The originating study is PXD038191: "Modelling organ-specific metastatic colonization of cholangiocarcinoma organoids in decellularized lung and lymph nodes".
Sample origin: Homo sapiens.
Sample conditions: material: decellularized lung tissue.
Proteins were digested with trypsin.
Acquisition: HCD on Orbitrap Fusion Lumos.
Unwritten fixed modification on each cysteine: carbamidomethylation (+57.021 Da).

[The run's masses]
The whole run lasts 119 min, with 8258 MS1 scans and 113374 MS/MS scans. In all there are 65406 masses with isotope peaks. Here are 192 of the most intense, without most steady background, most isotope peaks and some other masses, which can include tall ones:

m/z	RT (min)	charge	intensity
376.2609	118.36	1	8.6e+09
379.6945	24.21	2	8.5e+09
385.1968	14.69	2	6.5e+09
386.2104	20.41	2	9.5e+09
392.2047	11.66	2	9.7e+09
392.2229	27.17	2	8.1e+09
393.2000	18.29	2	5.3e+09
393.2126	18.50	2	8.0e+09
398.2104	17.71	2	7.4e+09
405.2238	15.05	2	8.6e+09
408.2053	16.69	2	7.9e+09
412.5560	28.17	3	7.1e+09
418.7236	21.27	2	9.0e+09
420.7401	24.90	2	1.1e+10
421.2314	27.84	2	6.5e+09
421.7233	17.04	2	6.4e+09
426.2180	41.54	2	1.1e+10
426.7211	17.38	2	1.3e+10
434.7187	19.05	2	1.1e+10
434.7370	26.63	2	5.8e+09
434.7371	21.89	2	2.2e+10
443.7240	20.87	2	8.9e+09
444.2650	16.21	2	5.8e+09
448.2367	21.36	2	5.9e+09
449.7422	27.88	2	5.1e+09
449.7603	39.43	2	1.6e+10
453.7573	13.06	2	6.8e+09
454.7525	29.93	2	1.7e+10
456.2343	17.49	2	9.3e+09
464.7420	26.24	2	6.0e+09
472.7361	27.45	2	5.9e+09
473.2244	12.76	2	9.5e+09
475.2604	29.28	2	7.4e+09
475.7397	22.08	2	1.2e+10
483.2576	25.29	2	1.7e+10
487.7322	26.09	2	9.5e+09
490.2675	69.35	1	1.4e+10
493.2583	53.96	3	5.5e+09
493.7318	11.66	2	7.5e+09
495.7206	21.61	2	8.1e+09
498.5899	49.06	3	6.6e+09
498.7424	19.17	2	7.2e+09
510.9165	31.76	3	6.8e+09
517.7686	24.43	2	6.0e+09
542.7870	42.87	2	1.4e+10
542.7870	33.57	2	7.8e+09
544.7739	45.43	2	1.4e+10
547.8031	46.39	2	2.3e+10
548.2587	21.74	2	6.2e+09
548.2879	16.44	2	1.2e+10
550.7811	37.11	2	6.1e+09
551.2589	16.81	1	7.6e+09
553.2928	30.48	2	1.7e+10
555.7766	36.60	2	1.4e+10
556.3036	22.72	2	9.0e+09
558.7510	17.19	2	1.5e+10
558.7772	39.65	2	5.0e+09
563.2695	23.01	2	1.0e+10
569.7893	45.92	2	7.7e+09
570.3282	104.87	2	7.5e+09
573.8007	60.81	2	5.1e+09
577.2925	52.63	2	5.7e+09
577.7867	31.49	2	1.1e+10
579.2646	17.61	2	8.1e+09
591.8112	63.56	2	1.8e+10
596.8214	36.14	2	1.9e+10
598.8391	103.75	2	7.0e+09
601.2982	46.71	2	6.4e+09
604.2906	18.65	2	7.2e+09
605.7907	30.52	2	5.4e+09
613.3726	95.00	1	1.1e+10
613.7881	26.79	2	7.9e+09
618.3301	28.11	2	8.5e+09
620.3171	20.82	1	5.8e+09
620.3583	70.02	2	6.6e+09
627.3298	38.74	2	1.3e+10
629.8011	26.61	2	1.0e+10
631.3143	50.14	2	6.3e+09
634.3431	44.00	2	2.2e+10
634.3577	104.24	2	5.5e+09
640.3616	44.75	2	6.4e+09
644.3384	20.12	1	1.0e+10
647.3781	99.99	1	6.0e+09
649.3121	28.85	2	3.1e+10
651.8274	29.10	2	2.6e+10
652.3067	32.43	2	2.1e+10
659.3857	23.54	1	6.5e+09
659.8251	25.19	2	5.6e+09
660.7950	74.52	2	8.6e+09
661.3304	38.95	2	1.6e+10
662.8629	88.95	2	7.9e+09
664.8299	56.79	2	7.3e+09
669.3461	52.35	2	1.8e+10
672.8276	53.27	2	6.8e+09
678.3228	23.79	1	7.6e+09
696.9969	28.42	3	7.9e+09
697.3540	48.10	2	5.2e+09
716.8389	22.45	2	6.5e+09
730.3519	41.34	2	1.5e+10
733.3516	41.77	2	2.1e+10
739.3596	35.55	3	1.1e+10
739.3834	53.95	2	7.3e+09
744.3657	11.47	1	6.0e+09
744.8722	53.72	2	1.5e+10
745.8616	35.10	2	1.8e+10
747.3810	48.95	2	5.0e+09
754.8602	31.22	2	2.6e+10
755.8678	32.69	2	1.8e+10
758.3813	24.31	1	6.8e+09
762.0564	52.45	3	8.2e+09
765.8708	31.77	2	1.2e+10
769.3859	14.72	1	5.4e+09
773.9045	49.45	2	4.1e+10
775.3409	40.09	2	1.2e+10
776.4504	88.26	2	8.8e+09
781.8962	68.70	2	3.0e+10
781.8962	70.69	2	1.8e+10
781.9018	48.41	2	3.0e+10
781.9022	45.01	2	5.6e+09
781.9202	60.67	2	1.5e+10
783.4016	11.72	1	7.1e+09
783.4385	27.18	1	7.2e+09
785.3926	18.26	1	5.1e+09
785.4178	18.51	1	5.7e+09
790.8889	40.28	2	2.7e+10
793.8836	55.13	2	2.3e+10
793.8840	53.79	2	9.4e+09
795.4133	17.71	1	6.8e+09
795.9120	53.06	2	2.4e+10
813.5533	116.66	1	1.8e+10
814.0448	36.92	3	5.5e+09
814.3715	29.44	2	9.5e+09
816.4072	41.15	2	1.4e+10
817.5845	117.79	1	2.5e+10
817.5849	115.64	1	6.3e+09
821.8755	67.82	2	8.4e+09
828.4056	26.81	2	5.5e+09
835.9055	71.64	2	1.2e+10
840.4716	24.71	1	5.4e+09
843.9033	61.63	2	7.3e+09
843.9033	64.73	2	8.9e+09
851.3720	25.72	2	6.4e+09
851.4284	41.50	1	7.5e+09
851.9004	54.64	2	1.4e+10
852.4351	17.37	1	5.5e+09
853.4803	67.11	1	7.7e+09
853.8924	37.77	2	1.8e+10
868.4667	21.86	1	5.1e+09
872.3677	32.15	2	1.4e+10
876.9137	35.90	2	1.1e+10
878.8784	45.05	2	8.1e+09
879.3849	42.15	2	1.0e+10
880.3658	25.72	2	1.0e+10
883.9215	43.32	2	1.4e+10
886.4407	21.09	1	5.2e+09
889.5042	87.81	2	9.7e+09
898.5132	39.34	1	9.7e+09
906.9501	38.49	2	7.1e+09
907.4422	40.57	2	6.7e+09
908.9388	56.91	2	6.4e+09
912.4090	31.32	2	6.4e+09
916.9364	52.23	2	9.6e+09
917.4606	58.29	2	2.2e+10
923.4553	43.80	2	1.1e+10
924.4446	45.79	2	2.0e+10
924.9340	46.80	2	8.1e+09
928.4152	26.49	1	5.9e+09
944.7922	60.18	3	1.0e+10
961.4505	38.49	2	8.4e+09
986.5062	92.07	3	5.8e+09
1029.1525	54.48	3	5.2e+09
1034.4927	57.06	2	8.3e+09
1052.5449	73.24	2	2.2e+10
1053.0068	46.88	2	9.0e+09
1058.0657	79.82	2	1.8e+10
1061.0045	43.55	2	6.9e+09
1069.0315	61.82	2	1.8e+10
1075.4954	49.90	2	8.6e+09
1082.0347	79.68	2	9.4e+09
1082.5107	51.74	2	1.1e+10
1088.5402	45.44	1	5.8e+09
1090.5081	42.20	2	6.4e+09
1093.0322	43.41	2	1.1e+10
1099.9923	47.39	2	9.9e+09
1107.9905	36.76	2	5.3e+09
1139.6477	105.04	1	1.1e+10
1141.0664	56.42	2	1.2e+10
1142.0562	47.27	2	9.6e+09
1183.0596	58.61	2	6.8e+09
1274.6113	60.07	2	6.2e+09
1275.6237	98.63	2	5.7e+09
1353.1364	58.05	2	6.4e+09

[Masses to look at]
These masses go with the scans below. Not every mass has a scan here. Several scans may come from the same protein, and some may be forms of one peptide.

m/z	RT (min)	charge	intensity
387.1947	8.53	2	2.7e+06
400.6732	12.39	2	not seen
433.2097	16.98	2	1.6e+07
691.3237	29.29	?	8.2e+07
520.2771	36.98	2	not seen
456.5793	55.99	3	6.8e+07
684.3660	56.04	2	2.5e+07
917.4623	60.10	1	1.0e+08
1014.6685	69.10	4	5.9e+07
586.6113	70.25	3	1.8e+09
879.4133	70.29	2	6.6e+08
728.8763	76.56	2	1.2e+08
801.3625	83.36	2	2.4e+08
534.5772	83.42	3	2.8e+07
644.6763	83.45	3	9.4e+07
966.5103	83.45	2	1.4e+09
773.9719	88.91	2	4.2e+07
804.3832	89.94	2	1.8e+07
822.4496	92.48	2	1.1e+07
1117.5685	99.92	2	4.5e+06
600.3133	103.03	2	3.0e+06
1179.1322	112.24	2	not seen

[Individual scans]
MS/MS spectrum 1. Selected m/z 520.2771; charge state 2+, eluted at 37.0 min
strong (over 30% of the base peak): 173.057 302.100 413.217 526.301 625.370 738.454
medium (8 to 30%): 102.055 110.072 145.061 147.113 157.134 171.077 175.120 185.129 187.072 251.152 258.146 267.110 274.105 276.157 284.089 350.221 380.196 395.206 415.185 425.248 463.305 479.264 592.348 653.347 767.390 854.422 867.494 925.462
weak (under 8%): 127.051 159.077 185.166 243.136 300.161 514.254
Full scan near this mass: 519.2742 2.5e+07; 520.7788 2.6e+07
First choice: N(deam)GELVIHEK (confidence 0.98)
Peak assignments: 102.055 [imm. E], 110.072 [imm. H], 145.061 [a2], 147.113 [y1], 159.077 [internal GE-CO], 173.057 [b2], 187.072 [internal GE], 243.136 [internal EL], 251.152 [internal IH], 258.146 [y2-H2O], 267.110 [internal HE], 274.105 [a3], 276.157 [y2], 284.089 [b3-H2O], 302.100 [b3], 350.221 [internal VIH], 380.196 [internal IHE], 395.206 [y3-H2O], 413.217 [y3], 415.185 [b4], 425.248 [y7-H2O^2], 463.305 [internal LVIH], 479.264 [internal VIHE], 514.254 [b5], 526.301 [y4], 625.370 [y5], 738.454 [y6], 867.494 [y7]

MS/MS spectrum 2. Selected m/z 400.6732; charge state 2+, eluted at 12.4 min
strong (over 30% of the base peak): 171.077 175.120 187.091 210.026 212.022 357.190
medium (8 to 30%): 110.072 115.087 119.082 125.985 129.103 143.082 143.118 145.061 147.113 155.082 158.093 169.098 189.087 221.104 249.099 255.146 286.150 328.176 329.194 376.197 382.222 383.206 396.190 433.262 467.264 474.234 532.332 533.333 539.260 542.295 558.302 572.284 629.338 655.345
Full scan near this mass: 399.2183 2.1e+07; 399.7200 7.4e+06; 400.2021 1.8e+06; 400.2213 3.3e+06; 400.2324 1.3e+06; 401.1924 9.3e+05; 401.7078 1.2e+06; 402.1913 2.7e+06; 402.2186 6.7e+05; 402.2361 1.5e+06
First choice: TCYGGSR (confidence 0.60)
Peak assignments: 158.093 [y1-NH3], 175.120 [y1], 376.197 [y4], 539.260 [y5]

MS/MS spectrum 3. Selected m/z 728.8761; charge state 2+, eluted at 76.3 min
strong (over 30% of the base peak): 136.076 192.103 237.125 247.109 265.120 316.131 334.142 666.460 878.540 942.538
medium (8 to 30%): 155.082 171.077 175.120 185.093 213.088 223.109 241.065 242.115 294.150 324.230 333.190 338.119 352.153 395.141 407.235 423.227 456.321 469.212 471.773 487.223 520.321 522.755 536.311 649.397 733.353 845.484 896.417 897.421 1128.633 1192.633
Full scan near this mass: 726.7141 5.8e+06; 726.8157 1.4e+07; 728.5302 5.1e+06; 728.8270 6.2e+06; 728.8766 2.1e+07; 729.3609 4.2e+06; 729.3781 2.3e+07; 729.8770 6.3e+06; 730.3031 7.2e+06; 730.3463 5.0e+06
First choice: YTSYPDPILLM(ox)K (confidence 0.99)
Peak assignments: 136.076 [imm. Y], 185.093 [internal PD-CO], 213.088 [internal PD], 237.125 [a2], 247.109 [b2-H2O], 265.120 [b2], 294.150 [y2], 324.230 [internal PIL], 334.142 [b3-H2O], 352.153 [b3], 407.235 [y3], 423.227 [internal PDPI], 456.321 [y4-CH4SO], 471.773 [y8^2], 520.321 [y4], 536.311 [internal PDPIL], 649.397 [internal PDPILL], 666.460 [y6-CH4SO], 845.484 [y7], 878.540 [y8-CH4SO], 942.538 [y8], 1128.633 [y10-CH4SO], 1192.633 [y10]

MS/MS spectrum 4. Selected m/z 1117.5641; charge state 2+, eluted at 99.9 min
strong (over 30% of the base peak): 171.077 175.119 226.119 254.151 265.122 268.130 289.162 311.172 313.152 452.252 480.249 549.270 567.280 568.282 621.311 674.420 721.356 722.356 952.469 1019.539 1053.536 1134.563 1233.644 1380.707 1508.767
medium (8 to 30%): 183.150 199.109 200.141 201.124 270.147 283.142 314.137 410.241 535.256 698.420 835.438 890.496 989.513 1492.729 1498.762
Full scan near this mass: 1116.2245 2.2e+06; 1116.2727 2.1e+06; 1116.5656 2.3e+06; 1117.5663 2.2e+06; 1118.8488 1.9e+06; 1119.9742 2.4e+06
First choice: LDAPTN(deam)LQFVN(deam)ETDSTVLVR (confidence 0.80)
Peak assignments: 175.119 [y1], 201.124 [a2], 270.147 [internal APT], 314.137 [internal PTN(deam)], 480.249 [b5-H2O], 674.420 [y6], 890.496 [y8], 1019.539 [y9], 1134.563 [y10], 1233.644 [y11], 1380.707 [y12], 1508.767 [y13]

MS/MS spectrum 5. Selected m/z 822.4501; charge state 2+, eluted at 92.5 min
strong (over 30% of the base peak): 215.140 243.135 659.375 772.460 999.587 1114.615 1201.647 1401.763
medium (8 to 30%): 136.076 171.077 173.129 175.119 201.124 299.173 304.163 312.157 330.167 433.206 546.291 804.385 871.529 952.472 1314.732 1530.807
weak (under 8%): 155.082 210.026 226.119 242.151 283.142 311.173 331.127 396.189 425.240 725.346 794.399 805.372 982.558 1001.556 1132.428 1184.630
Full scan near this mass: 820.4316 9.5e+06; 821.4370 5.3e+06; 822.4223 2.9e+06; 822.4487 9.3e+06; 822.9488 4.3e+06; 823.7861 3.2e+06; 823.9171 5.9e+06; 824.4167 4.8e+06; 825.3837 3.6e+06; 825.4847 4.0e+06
First choice: IESLSDQVLLLEER (confidence 0.99)
Peak assignments: 173.129 [internal SL-CO], 175.119 [y1], 201.124 [internal SL], 215.140 [a2], 243.135 [b2], 304.163 [y2], 312.157 [b3-H2O], 330.167 [b3], 331.127 [internal SDQ], 425.240 [b4-H2O], 433.206 [y3], 546.291 [y4], 659.375 [y5], 772.460 [y6], 871.529 [y7], 982.558 [y8-NH3], 999.587 [y8], 1114.615 [y9], 1184.630 [y10-NH3], 1201.647 [y10], 1314.732 [y11], 1401.763 [y12], 1530.807 [y13]

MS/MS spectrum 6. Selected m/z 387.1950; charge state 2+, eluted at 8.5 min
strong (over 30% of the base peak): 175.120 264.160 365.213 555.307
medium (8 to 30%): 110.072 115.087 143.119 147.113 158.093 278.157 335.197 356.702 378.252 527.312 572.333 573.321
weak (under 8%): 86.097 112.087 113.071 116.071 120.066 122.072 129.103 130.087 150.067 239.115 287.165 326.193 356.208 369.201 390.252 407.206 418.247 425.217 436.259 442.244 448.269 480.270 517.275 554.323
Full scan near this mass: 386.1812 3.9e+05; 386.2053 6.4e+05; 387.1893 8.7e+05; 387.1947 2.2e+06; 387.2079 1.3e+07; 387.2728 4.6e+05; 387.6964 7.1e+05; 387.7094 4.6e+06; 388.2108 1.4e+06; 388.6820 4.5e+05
First choice: HTSVQTT (confidence 0.45)
Peak assignments: 110.072 [imm. H], 120.066 [y1], 239.115 [b2], 407.206 [b4-H2O], 425.217 [b4]

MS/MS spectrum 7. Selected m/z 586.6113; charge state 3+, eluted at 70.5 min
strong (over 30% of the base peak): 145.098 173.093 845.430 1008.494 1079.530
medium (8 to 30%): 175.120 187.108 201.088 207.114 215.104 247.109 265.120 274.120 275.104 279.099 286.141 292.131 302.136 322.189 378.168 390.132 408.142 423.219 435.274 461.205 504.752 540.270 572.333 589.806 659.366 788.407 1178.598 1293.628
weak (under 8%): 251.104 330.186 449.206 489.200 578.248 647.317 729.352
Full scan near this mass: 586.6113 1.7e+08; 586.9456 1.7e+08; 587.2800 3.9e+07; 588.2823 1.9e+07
First choice: TAEYDVAYGESHLFR (confidence 0.99)
Peak assignments: 145.098 [a2], 173.093 [b2], 175.120 [y1], 187.108 [internal DV-CO], 201.088 [internal AE], 215.104 [internal DV], 251.104 [internal YD-CO], 279.099 [internal YD], 286.141 [internal DVA], 292.131 [internal AYG], 302.136 [b3], 322.189 [y2], 330.186 [y5^2], 378.168 [internal YDV], 390.132 [internal EYD-H2O], 408.142 [internal EYD], 423.219 [y7^2], 435.274 [y3], 449.206 [internal YDVA], 504.752 [y8^2], 540.270 [y9^2], 572.333 [y4], 589.806 [y10^2], 647.317 [y11^2], 659.366 [y5], 788.407 [y6], 845.430 [y7], 1008.494 [y8], 1079.530 [y9], 1178.598 [y10], 1293.628 [y11]

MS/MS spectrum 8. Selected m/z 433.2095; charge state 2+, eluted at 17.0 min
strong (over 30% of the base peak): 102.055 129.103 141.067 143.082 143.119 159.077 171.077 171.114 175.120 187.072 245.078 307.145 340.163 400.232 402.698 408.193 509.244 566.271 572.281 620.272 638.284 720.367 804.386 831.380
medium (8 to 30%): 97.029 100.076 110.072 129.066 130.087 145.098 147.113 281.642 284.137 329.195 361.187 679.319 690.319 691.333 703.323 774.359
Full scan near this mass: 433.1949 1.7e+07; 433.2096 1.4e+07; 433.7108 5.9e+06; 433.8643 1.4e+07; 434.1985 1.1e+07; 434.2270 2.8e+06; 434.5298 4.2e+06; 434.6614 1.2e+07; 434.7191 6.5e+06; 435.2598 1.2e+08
First choice: AGVETTCK (confidence 0.99)
Peak assignments: 102.055 [imm. E], 129.066 [b2], 129.103 [y1-H2O], 130.087 [y1-NH3], 147.113 [y1], 307.145 [y2], 408.193 [y3], 509.244 [y4], 620.272 [y5-H2O], 638.284 [y5]

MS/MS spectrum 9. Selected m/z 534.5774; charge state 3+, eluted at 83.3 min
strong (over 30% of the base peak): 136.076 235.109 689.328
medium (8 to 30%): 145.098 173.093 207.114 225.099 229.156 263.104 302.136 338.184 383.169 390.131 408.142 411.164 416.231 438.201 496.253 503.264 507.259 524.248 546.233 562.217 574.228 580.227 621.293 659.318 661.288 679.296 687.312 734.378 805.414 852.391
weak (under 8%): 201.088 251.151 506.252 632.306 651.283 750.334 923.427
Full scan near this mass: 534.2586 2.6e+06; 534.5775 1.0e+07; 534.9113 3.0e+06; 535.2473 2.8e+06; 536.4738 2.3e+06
Against scan 7, the neutral mass is about 156.10 Da lighter. Shared peaks include that scan's b2 and b3. Shifted by that mass: scan 7's y4 to 416.231 (y3 here), y5 to 503.264 (y4 here), y6 to 632.306 (y5 here), y7 to 689.328 (y6 here), y8 to 852.391 (y7 here).
First choice: TAEYDVAYGESHLF (confidence 0.99)
Peak assignments: 136.076 [imm. Y], 145.098 [a2], 173.093 [b2], 201.088 [internal AE], 207.114 [internal AY-CO], 225.099 [internal SH], 235.109 [internal AY], 251.151 [internal HL], 302.136 [b3], 338.184 [internal SHL], 390.131 [internal EYD-H2O], 408.142 [internal EYD], 411.164 [internal GESH], 416.231 [y3], 503.264 [y4], 562.217 [b5-H2O], 580.227 [b5], 632.306 [y5], 661.288 [b6-H2O], 679.296 [b6], 689.328 [y6], 750.334 [b7], 852.391 [y7], 923.427 [y8]

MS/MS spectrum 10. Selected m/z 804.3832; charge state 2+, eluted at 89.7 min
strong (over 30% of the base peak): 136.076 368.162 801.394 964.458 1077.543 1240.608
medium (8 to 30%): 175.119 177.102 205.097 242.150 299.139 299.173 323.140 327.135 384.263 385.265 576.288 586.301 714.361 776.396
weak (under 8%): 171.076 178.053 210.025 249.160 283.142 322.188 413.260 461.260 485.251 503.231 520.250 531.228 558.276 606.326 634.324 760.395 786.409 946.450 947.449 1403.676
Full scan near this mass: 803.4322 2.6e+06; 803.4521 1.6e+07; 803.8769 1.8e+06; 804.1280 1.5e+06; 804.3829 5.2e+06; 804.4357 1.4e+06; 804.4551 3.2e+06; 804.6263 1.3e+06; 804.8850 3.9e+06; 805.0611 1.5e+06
First choice: GFYYIYSQTYFR (confidence 0.99)
Peak assignments: 136.076 [imm. Y], 175.119 [y1], 177.102 [a2], 205.097 [b2], 299.139 [internal YY-CO], 322.188 [y2], 327.135 [internal YY], 368.162 [b3], 485.251 [y3], 503.231 [a4], 531.228 [b4], 586.301 [y4], 714.361 [y5], 801.394 [y6], 946.450 [y7-H2O], 947.449 [y7-H2O 13C], 964.458 [y7], 1077.543 [y8], 1240.608 [y9], 1403.676 [y10]

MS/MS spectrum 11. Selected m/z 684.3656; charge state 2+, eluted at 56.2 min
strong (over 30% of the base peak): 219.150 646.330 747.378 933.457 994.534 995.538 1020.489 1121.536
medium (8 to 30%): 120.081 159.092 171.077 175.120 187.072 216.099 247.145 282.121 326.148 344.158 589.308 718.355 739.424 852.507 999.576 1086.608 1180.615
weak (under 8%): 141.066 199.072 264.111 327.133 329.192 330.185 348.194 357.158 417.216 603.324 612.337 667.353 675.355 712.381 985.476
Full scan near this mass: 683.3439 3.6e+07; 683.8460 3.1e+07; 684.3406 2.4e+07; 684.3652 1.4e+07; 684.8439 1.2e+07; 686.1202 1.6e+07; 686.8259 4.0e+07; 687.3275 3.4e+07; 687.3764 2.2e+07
First choice: SGHSFLSNLHLR (confidence 0.99)
Peak assignments: 120.081 [imm. F], 175.120 [y1], 264.111 [b3-H2O], 282.121 [b3], 612.337 [y10^2], 675.355 [precursor-H2O^2], 739.424 [y6], 852.507 [y7], 999.576 [y8], 1086.608 [y9]
Further peaks fit a co-eluting peptide: VFTSWTGGGAAASR (2+, m/z 684.34): 247.145 [b2], 348.194 [b3], 589.308 [y7], 646.330 [y8], 747.378 [y9], 933.457 [y10], 1020.489 [y11], 1121.536 [y12]

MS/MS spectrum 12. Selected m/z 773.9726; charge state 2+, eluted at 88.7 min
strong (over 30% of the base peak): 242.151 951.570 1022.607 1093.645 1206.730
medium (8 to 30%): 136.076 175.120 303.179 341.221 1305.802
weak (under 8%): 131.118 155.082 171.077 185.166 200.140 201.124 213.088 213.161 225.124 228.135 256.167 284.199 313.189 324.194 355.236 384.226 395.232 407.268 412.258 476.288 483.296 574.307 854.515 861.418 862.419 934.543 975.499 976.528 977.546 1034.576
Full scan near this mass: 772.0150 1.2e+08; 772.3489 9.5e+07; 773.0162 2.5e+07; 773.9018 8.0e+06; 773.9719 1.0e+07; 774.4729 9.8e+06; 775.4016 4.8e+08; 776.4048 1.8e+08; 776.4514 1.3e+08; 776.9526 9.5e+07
First choice: IQVIAAPPVILEQR (confidence 0.99)
Peak assignments: 175.120 [y1], 185.166 [internal VI-CO], 200.140 [internal QV-CO], 213.161 [internal VI], 225.124 [b2-NH3], 228.135 [internal QV], 242.151 [b2], 256.167 [internal IAA], 284.199 [internal VIA], 303.179 [y2], 324.194 [b3-NH3], 341.221 [b3], 355.236 [internal VIAA], 407.268 [internal PPVI], 412.258 [internal QVIA], 476.288 [y8^2], 854.515 [y7], 934.543 [y8-NH3], 951.570 [y8], 1022.607 [y9], 1093.645 [y10], 1206.730 [y11], 1305.802 [y12]

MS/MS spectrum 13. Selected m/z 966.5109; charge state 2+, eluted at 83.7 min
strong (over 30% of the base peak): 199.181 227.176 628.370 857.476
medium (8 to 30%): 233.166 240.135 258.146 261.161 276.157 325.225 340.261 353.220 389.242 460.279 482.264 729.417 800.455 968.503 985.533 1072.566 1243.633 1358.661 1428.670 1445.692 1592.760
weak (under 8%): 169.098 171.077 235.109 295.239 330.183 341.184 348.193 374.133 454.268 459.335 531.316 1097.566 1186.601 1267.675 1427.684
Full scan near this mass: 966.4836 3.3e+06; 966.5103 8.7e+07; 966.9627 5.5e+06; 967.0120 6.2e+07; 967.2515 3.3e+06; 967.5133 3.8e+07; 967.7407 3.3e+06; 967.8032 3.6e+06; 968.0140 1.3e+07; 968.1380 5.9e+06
First choice: LLLFSDGNSQGATPAAIEK (confidence 0.99)
Peak assignments: 169.098 [internal PA], 199.181 [a2], 227.176 [b2], 233.166 [internal LF-CO], 235.109 [internal FS], 240.135 [internal PAA], 258.146 [y2-H2O], 261.161 [internal LF], 276.157 [y2], 330.183 [internal LFS-H2O], 340.261 [b3], 341.184 [internal ATPA], 348.193 [internal LFS], 353.220 [internal PAAI], 374.133 [internal SDGN], 389.242 [y3], 460.279 [y4], 482.264 [internal PAAIE], 531.316 [y5], 628.370 [y6], 729.417 [y7], 800.455 [y8], 857.476 [y9], 968.503 [y10-NH3], 985.533 [y10], 1072.566 [y11], 1186.601 [y12], 1243.633 [y13], 1358.661 [y14], 1427.684 [y15-H2O], 1428.670 [y15-NH3], 1445.692 [y15], 1592.760 [y16]

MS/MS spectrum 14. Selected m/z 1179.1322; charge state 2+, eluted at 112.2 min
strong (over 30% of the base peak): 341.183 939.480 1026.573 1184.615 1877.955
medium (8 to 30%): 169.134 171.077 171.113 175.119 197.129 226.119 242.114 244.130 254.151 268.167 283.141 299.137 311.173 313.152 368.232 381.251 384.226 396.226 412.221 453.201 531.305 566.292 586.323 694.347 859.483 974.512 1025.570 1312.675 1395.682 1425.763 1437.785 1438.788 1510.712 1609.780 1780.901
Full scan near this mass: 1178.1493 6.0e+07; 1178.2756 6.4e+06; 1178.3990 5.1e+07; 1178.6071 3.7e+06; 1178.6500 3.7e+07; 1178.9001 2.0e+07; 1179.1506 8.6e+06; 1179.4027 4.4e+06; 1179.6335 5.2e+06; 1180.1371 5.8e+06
First choice: AVLPVPPEELQPEQVAELWGR (confidence 0.90)
Peak assignments: 171.113 [b2], 175.119 [y1], 381.251 [b4], 453.201 [internal PPEE], 531.305 [y4], 694.347 [internal PPEELQ], 939.480 [y16^2], 1184.615 [y10], 1312.675 [y11], 1425.763 [y12], 1780.901 [y15], 1877.955 [y16]

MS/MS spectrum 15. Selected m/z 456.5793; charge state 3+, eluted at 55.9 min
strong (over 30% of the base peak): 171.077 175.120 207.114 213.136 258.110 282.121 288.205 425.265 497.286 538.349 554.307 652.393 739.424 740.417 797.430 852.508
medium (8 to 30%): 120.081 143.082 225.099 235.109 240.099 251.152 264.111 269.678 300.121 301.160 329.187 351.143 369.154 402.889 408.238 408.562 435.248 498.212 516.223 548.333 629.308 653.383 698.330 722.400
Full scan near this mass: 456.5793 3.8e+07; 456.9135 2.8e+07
The same neutral mass as scan 11, in a different charge state and at about the same time. Shared peaks include scan 11's b3, y1, y6 and y7.
First choice: SGHSFLSNLHLR (confidence 0.99)
Peak assignments: 120.081 [imm. F], 175.120 [y1], 207.114 [internal SF-CO], 213.136 [y3^2], 225.099 [internal HS], 235.109 [internal SF], 251.152 [internal LH], 264.111 [b3-H2O], 269.678 [y4^2], 282.121 [b3], 288.205 [y2], 351.143 [b4-H2O], 369.154 [b4], 408.238 [y3-NH3], 408.562 [y10^3], 425.265 [y3], 498.212 [b5-H2O], 516.223 [b5], 538.349 [y4], 629.308 [b6], 652.393 [y5], 698.330 [b7-H2O], 722.400 [y6-NH3], 739.424 [y6], 852.508 [y7]

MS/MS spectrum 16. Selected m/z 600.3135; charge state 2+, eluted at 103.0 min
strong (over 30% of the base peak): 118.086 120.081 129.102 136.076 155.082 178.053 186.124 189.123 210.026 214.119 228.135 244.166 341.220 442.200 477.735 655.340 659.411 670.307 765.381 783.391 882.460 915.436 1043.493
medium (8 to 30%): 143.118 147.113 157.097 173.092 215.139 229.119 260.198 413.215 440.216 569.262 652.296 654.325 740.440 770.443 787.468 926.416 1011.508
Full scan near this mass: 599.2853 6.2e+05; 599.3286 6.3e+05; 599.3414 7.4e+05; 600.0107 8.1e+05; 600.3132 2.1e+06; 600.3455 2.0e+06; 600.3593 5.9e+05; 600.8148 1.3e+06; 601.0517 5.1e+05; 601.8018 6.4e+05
First choice: DPGVAETLVEAV (confidence 0.99)
Peak assignments: 118.086 [y1], 189.123 [y2], 228.135 [internal GVA], 440.216 [b5], 569.262 [b6], 652.296 [b7-H2O], 670.307 [b7], 765.381 [b8-H2O], 783.391 [b8], 882.460 [b9], 1011.508 [b10]

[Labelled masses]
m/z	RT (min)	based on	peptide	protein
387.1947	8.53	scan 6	HTSVQTT (only a guess)	FN1, if the peptide is right
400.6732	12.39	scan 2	TCYGGSR (uncertain)	FN1, if the peptide is right
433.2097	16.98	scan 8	AGVETTCK	WNT9A
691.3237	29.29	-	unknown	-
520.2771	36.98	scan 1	N(deam)GELVIHEK	TNFSF10
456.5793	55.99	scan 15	SGHSFLSNLHLR	TNFSF10
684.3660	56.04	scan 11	SGHSFLSNLHLR	TNFSF10
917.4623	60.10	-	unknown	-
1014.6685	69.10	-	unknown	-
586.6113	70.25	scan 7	TAEYDVAYGESHLFR	COL6A1
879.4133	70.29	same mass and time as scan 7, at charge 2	TAEYDVAYGESHLFR	COL6A1
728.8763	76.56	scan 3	YTSYPDPILLM(ox)K	TNFSF10
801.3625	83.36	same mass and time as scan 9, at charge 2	TAEYDVAYGESHLF	COL6A1
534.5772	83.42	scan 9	TAEYDVAYGESHLF	COL6A1
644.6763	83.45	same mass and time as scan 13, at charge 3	LLLFSDGNSQGATPAAIEK	COL6A1
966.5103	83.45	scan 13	LLLFSDGNSQGATPAAIEK	COL6A1
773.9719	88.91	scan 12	IQVIAAPPVILEQR	IGSF10
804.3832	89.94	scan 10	GFYYIYSQTYFR	TNFSF10
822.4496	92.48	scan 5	IESLSDQVLLLEER	EGFL8
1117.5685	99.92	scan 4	LDAPTN(deam)LQFVN(deam)ETDSTVLVR (uncertain)	FN1, if the peptide is right
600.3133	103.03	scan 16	DPGVAETLVEAV	WNT9A
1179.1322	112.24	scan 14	AVLPVPPEELQPEQVAELWGR	EGFL8

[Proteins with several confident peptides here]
- Scans 1, 3, 10, 11 and 15: 4 peptides of Tumor necrosis factor ligand superfamily member 10 (TNFSF10, P50591). These scans cover residues 159-191 and 213-224 of its 281 residues.
- Scans 5 and 14: 2 peptides of Epidermal growth factor-like protein 8 (EGFL8, Q99944). These scans cover residues 238-258 and 262-275 of its 293 residues.
- Scans 7, 9 and 13: 3 peptides of Collagen alpha-1(VI) chain (COL6A1, P12109). These scans cover residues 939-957 and 991-1005 of its 1028 residues.
- Scans 8 and 16: 2 peptides of Protein Wnt-9a (WNT9A, O14904). These scans cover residues 75-86 and 209-216 of its 365 residues.